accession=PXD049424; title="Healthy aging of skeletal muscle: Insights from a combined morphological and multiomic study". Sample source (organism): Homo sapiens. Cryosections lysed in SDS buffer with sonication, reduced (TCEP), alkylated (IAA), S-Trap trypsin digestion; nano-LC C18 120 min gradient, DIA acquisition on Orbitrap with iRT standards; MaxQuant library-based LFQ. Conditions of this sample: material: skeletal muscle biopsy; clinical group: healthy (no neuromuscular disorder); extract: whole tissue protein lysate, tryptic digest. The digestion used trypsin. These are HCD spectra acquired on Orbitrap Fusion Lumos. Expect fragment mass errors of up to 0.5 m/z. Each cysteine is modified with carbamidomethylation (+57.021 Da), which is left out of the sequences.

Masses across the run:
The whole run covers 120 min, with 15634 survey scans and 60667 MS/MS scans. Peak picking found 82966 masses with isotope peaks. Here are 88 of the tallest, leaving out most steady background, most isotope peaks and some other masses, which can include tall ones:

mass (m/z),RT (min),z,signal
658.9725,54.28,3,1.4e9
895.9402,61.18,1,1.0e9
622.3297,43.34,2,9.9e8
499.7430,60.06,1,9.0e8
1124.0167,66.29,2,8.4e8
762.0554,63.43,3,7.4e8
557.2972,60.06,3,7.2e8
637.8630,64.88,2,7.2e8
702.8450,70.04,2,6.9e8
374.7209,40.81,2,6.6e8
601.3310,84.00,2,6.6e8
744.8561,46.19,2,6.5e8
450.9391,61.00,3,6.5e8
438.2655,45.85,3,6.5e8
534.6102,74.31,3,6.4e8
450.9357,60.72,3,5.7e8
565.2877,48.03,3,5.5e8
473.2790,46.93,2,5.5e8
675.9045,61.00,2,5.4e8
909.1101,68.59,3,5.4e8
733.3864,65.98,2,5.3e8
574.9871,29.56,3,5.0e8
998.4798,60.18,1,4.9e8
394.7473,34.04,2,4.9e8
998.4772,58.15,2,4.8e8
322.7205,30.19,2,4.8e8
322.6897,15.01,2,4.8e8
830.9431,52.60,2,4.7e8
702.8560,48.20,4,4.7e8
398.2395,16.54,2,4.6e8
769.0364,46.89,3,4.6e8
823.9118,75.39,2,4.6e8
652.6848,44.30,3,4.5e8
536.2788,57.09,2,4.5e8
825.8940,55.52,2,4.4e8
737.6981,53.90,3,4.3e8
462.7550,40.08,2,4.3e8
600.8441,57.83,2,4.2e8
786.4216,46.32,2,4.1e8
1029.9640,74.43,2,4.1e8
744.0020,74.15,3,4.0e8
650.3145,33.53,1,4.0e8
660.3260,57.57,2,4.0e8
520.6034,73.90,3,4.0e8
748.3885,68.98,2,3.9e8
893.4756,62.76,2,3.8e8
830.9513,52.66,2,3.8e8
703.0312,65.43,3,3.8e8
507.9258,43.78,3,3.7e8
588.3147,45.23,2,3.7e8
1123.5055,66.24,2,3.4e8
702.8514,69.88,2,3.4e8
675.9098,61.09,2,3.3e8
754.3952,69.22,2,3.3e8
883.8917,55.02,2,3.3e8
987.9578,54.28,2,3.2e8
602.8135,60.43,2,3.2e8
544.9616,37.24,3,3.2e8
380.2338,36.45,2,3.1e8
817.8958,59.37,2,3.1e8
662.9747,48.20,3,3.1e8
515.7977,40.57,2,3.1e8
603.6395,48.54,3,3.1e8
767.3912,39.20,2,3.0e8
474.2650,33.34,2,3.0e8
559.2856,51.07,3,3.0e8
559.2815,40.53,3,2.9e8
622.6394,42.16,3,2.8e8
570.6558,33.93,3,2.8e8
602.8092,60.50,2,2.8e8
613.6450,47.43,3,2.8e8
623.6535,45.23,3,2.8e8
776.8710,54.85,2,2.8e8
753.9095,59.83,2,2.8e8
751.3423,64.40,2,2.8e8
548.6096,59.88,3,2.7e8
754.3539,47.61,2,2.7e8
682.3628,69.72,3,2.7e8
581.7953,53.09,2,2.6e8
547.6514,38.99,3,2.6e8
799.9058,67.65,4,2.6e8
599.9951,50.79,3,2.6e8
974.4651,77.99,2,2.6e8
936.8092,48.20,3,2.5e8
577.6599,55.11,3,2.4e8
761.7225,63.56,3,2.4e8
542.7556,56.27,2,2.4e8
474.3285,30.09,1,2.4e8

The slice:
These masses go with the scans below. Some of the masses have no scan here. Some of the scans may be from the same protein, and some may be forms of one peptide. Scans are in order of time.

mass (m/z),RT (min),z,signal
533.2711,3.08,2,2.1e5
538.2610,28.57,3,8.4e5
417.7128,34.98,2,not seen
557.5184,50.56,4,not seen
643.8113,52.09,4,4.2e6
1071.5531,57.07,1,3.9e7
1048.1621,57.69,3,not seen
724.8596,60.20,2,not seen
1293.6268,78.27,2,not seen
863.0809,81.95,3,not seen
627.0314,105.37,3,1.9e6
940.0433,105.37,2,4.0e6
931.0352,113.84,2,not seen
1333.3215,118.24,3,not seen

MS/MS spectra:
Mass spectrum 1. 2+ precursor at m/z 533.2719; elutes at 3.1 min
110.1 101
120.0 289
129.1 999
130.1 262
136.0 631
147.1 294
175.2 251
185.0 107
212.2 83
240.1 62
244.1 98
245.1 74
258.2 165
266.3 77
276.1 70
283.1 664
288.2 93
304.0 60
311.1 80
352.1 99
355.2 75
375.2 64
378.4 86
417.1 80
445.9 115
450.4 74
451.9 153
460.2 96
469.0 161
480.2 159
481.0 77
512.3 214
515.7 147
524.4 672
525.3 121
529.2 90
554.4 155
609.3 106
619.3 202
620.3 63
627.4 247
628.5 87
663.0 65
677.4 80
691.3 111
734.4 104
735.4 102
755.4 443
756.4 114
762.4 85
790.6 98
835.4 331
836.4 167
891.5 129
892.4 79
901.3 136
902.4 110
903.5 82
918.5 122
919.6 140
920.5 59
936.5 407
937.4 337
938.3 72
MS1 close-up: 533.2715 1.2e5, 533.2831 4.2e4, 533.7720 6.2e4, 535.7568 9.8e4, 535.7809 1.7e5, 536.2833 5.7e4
Match: YFKDHVEK, 99%
From: Kelch-like protein 41 (KLHL41, O60662)
Identified fragments: imm(H) 110.1, imm(F) 120.0, y1-H2O 129.1, y1 147.1, y2 276.1, a2 283.1, b2 311.1, y3 375.2, y6²⁺ 378.4, y4 512.3, p-H2O²⁺ 524.4, b4 554.4, y5-H2O 609.3, y5 627.4, y5 iso1 628.5, b5 691.3, y6 755.4, y6 iso1 756.4, a6 762.4, a7 891.5, b7 919.6, b7 iso1 920.5

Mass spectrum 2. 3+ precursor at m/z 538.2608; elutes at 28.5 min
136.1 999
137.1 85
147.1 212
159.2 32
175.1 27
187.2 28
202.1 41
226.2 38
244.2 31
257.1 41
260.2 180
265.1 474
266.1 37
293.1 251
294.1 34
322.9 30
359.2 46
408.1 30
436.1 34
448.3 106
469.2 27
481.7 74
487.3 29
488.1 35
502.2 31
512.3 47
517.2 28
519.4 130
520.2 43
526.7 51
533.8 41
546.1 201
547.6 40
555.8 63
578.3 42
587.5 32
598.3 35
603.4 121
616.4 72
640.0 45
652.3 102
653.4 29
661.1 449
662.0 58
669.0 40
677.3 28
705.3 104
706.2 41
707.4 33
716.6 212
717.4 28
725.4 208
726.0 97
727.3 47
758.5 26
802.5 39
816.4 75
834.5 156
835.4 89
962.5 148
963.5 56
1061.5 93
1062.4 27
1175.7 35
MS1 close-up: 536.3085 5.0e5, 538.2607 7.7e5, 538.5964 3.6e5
Match: YEDDKKEWAGMLK, 99%
From: Kelch-like protein 41 (KLHL41, O60662)
Identified fragments: imm(Y) 136.1, y1 147.1, imm(W) 159.2, y2 260.2, a2 265.1, b2 293.1, b3 408.1, y4 448.3, y8²⁺ 481.7, y5 519.4, y5 iso1 520.2, y9²⁺ 546.1, y10²⁺ or b10-NH3²⁺ 603.4, y11-NH3²⁺ or y11-H2O²⁺ 652.3, y11²⁺ 661.1, b11²⁺ 677.3, y6 705.3, y6 iso1 706.2, y12-H2O²⁺ 716.6, y7-H2O 816.4, y7 834.5, y7 iso1 835.4, y8 962.5, y8 iso1 963.5

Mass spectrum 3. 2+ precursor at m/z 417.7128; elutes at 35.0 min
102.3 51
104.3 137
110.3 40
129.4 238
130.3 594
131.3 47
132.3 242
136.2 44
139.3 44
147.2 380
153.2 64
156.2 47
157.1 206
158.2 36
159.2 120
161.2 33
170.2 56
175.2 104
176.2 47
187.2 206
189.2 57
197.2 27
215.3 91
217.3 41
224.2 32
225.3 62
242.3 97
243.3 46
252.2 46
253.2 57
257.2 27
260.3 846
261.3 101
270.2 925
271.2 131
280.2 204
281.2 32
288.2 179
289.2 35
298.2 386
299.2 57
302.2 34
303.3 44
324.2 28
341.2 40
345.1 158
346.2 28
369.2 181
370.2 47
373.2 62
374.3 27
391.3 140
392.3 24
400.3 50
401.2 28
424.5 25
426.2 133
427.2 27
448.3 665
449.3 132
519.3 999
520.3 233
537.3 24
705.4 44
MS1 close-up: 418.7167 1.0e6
Relative to scan 2, this peptide measures about 778.35 Da lighter. Shared peaks include that scan's y1, y2, y4, y5 and y6.
Match: EWAGMLK, 99%
From: Kelch-like protein 41 (KLHL41, O60662)
Identified fragments: y1 147.2, imm(W) 159.2, y2-H2O 242.3, y2 260.3, a2 288.2, b2-H2O 298.2, b3-H2O 369.2, y3-H2O 373.2, y3 391.3, y3 iso1 392.3, b4-H2O 426.2, b4-H2O iso1 427.2, y4 448.3, y4 iso1 449.3, y5 519.3, y5 iso1 520.3, y6 705.4

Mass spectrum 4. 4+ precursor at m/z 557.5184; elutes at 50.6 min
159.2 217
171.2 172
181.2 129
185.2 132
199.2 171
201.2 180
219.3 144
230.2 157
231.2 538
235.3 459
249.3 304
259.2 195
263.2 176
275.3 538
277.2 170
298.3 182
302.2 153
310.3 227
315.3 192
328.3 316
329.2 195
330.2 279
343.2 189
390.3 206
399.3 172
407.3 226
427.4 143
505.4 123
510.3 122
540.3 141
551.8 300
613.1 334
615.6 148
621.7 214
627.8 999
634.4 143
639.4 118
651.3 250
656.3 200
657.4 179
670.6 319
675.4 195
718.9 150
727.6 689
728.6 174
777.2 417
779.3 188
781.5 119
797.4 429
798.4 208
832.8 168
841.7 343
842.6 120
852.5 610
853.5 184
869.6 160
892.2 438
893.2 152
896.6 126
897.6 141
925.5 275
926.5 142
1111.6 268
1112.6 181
Match: EFAPTEVNDIWKYEDDKK, 99%
From: Kelch-like protein 41 (KLHL41, O60662)
Identified fragments: imm(W) 159.2, a2 249.3, b2-H2O 259.2, y2 275.3, b2 277.2, b3-H2O 330.2, y3 390.3, y6²⁺ 399.3, b4-H2O 427.4, y4 505.4, y9²⁺ 613.1, y15³⁺ 627.8, y5 634.4, y10²⁺ 670.6, b6 675.4, y11²⁺ 727.6, y12²⁺ 777.2, y6 797.4, y6 iso1 798.4, y13²⁺ 841.7, y14²⁺ 892.2, y7 925.5, y7 iso1 926.5, y8 1111.6, y8 iso1 1112.6

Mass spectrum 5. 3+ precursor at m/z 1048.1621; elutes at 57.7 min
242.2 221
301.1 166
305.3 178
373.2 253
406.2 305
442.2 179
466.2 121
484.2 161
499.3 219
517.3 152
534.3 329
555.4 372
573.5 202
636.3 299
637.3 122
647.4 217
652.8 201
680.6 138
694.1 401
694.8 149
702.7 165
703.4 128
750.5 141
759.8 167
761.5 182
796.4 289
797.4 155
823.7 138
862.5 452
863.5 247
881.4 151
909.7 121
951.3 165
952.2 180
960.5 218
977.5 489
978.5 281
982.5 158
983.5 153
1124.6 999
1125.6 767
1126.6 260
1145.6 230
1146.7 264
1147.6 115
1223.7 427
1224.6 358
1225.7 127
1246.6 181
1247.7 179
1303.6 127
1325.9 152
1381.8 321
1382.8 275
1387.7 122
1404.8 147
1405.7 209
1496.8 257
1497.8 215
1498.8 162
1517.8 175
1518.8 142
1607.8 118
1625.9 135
Match: KGDVVHCWYTGTLQ(+0.98)DGTVFDTNIQTSAK, 60%; alternatively something unlisted, 40%
From: Peptidyl-prolyl cis-trans isomerase FKBP3 (FKBP3, Q00688), if the peptide is right
Identified fragments: b3 301.1, y3 305.3, y4 406.2, b5 499.3, y5-NH3 517.3, y5 534.3, b9²⁺ 573.5, b6 636.3, b6 iso1 637.3, y6 647.4, y7 761.5, b7 796.4, b7 iso1 797.4, y8 862.5, y8 iso1 863.5, b15²⁺ 881.4, b17²⁺ or y9-NH3 960.5, y9 977.5, y9 iso1 978.5, b8 982.5, y10 1124.6, y10 iso1 1125.6, b9 1145.6, y11 1223.7, y11 iso1 1224.6, b10 1246.6, b11 1303.6, y13 1381.8, y13 iso1 1382.8, b12-NH3 1387.7, b12 1404.8, y14 1496.8, y14 iso1 1497.8, b13 1517.8, b13 iso1 1518.8, y15-H2O 1607.8, y15 1625.9

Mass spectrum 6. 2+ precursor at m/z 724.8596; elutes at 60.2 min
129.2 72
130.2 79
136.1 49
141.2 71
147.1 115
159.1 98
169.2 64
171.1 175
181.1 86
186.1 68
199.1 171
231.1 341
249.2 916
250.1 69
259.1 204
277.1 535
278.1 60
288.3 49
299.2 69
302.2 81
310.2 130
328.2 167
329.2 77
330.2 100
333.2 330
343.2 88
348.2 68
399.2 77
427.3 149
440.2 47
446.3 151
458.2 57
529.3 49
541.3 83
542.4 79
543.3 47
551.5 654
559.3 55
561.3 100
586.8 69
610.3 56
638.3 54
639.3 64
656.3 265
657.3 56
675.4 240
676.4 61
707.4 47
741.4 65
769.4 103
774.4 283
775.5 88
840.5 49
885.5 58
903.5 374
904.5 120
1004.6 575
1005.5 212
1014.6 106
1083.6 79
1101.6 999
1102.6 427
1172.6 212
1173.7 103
Relative to scan 4, this peptide measures about 778.34 Da lighter. Recurring here: that scan's b2. Shifted by that mass: scan 4's y7 to 147.1 (y1 here), y8 to 333.2 (y2 here).
Match: EFAPTEVNDIWK, 99%
From: Kelch-like protein 41 (KLHL41, O60662)
Identified fragments: y1-H2O 129.2, y1-NH3 130.2, y1 147.1, imm(W) 159.1, a2 249.2, b2-H2O 259.1, b2 277.1, b3-H2O 330.2, y2 333.2, b3 348.2, b4-H2O 427.3, y3 446.3, b5-NH3 529.3, y9²⁺ 551.5, y4 561.3, y10²⁺ 586.8, y5 675.4, y5 iso1 676.4, y6 or b7 774.4, y7-H2O 885.5, y7 903.5, y7 iso1 904.5, y8 1004.6, y8 iso1 1005.5, y9-H2O 1083.6, y9 1101.6, y9 iso1 1102.6, y10 1172.6, y10 iso1 1173.7

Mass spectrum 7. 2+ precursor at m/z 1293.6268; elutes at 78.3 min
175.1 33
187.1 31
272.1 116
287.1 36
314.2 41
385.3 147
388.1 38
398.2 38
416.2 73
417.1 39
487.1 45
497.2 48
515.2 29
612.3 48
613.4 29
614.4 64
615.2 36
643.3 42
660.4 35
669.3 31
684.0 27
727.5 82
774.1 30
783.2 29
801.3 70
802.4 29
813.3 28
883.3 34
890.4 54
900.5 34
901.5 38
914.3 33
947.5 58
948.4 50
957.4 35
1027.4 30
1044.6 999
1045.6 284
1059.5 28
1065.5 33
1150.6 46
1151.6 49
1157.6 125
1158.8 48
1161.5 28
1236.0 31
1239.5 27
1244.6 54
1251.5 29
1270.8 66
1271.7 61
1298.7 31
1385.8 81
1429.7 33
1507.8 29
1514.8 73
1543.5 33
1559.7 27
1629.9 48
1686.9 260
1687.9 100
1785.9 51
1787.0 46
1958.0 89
Match: TGAGEVNGDVGDEDLLPGYLNDIPR, 99%
From: Kelch-like protein 41 (KLHL41, O60662)
Identified fragments: y1 175.1, y2 272.1, b4 287.1, y3 385.3, a5 388.1, b5-H2O 398.2, b5 416.2, b6-H2O 497.2, b6 515.2, b7-NH3 612.3, y5 614.4, b8-NH3 669.3, y6 727.5, b9-H2O 783.2, b9 801.3, b9 iso1 802.4, b10-NH3 883.3, y7 890.4, b10 900.5, y8 947.5, b11 957.4, y9 1044.6, y9 iso1 1045.6, y21²⁺ 1150.6, y10 1157.6, y10 iso1 1158.8, y11 1270.8, y11 iso1 1271.7, y12 1385.8, b15 1429.7, y14 1629.9, y15 1686.9, y15 iso1 1687.9, y16 1785.9, y16 iso1 1787.0, y18 1958.0

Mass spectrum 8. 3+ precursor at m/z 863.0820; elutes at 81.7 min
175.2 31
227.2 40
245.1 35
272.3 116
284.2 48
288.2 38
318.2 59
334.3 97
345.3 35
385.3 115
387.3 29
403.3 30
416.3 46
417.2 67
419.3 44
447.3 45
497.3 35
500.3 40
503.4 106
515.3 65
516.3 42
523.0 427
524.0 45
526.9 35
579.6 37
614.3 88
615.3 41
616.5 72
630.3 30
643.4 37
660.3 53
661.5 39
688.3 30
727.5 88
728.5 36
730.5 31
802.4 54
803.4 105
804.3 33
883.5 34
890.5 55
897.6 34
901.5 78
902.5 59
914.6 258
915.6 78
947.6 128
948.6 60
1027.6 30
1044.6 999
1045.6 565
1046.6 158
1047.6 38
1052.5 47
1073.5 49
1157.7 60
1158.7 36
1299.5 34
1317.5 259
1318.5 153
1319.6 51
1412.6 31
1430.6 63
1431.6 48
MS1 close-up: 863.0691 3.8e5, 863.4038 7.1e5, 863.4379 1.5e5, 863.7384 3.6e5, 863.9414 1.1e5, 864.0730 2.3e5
Compared with scan 7, the neutral mass is about 0.99 Da heavier. Recurring here: scan 7's y2, y3, y5, y6, y7, y8, y9 and y10.
Match: TGAGEVN(+0.98)GDVGDEDLLPGYLNDIPR, 90%
From: Kelch-like protein 41 (KLHL41, O60662)
Identified fragments: y1 175.2, y2 272.3, y3 385.3, b5 416.3, b6-H2O 497.3, y4 500.3, b6 515.3, y9²⁺ 523.0, y10²⁺ 579.6, y5 614.3, y5 iso1 615.3, b7 630.3, y6 727.5, y6 iso1 728.5, b9 802.4, b10-H2O 883.5, y7 890.5, b10 901.5, y8 947.6, y8 iso1 948.6, y9-NH3 1027.6, y9 1044.6, y9 iso1 1045.6, b12 1073.5, y10 1157.7, b14-H2O 1299.5, b14 1317.5, b14 iso1 1318.5, b15-H2O 1412.6, b15 1430.6, b15 iso1 1431.6

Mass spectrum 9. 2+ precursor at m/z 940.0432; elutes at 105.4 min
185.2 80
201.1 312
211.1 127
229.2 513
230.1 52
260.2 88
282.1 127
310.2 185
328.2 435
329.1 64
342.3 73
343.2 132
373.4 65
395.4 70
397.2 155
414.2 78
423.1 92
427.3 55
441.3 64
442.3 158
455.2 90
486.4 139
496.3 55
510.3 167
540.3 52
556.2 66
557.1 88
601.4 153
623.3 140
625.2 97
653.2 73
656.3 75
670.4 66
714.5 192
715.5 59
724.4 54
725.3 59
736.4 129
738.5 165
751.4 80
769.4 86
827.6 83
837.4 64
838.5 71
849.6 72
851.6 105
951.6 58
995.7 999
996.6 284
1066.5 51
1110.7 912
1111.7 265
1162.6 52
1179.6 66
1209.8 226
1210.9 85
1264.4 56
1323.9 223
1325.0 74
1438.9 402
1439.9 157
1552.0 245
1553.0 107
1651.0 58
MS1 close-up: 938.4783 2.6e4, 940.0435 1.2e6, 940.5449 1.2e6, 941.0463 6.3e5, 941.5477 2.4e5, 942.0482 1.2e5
Match: EVVLDNVDPAILDLIIK, 99%
From: Kelch-like protein 41 (KLHL41, O60662)
Identified fragments: a2 201.1, b2-H2O 211.1, b2 229.2, y2 260.2, b3-H2O 310.2, b3 328.2, y3 373.4, b4 441.3, y4 486.4, b5 556.2, y5 601.4, b6 670.4, y6 714.5, y6 iso1 715.5, b7-H2O 751.4, b7 769.4, y7 827.6, y9 995.7, y9 iso1 996.6, y10 1110.7, y10 iso1 1111.7, y11 1209.8, y11 iso1 1210.9, y12 1323.9, y12 iso1 1325.0, y13 1438.9, y13 iso1 1439.9, y14 1552.0, y14 iso1 1553.0, y15 1651.0

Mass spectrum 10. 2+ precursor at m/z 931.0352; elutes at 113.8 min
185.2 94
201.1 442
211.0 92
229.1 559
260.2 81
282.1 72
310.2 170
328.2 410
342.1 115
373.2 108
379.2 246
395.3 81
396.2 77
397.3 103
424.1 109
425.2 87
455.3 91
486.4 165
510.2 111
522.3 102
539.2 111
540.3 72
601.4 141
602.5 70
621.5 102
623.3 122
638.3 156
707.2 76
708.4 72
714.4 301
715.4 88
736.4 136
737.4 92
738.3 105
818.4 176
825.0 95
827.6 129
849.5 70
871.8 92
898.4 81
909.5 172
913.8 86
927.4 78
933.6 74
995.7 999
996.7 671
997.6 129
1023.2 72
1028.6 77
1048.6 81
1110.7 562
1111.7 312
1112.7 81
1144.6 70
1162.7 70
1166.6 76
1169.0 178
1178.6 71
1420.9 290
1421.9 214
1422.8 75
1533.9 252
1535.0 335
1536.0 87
Against scan 9, the neutral mass is about 18.02 Da lighter. Recurring here: scan 9's y2, y3, y4, y5, y6, y7, y9 and y10. Moved by the same mass: that scan's y13 to 1420.9, y14 to 1533.9.
Match: EVVLD(-18.01)NVDPAILDLIIK, 80%; alternatively something unlisted, 20%
From: Kelch-like protein 41 (KLHL41, O60662), if the peptide is right
Identified fragments: a2 201.1, b2-H2O 211.0, b2 229.1, y2 260.2, b3-H2O 310.2, b3 328.2, y3 373.2, y4 486.4, a5 510.2, y5 601.4, y5 iso1 602.5, y6 714.4, y6 iso1 715.4, y7 827.6, b8-NH3 849.5, y9 995.7, y9 iso1 996.7, y10 1110.7, y10 iso1 1111.7, y13 1420.9, y13 iso1 1421.9, y14 1533.9

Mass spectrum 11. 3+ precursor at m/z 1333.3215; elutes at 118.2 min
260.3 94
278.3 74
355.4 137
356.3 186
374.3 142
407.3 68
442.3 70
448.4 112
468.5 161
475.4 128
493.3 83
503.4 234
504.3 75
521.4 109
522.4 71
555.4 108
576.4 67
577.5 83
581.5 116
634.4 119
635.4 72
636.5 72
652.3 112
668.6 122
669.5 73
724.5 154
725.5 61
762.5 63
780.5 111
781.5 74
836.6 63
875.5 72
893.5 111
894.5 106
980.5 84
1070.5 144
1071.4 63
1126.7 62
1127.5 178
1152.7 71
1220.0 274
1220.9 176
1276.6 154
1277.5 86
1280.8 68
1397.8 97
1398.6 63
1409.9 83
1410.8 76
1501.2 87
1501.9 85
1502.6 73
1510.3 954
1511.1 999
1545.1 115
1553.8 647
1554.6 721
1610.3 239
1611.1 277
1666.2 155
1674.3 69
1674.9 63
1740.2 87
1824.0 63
Match: EEDFMQLSPQELISVISNDSLNVEKEEAVFEAVMK, 99%
From: Kelch-like protein 41 (KLHL41, O60662)
Identified fragments: y2-H2O 260.3, y2 278.3, b3-H2O 356.3, b3 374.3, y4 448.4, a4 493.3, b4-H2O 503.4, b4-H2O iso1 504.3, b4 521.4, y5 577.5, b5-H2O 634.4, b5 652.3, y6 724.5, y6 iso1 725.5, b6-H2O 762.5, b6 780.5, b7-H2O 875.5, b7 893.5, b8 980.5, y19²⁺ 1070.5, y20²⁺ 1126.7, y10 1152.7, y22²⁺ 1220.0, y23²⁺ 1276.6, y11 1280.8, y12 1409.9, y12 iso1 1410.8, y27²⁺ 1510.3, y29²⁺ 1610.3, y30²⁺ 1674.3

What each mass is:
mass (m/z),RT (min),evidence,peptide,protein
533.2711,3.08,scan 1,YFKDHVEK,KLHL41
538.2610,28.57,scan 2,YEDDKKEWAGMLK,KLHL41
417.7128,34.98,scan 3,EWAGMLK,KLHL41
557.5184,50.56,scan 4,EFAPTEVNDIWKYEDDKK,KLHL41
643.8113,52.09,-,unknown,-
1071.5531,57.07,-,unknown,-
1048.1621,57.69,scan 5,KGDVVHCWYTGTLQ(+0.98)DGTVFDTNIQTSAK (uncertain),"FKBP3, if the peptide is right"
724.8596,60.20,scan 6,EFAPTEVNDIWK,KLHL41
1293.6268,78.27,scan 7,TGAGEVNGDVGDEDLLPGYLNDIPR,KLHL41
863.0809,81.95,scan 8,TGAGEVN(+0.98)GDVGDEDLLPGYLNDIPR,KLHL41
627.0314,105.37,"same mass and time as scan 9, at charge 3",EVVLDNVDPAILDLIIK,KLHL41
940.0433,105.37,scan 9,EVVLDNVDPAILDLIIK,KLHL41
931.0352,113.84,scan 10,EVVLD(-18.01)NVDPAILDLIIK (uncertain),"KLHL41, if the peptide is right"
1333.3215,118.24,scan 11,EEDFMQLSPQELISVISNDSLNVEKEEAVFEAVMK,KLHL41

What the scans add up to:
- Scans 1, 2, 3, 4, 6, 7, 8, 9 and 11: 8 peptides of Kelch-like protein 41 (KLHL41, O60662). These scans cover residues 73-89, 168-202, 231-238, 273-297 and 559-583 of its 606 residues. Scan 10 may belong here too.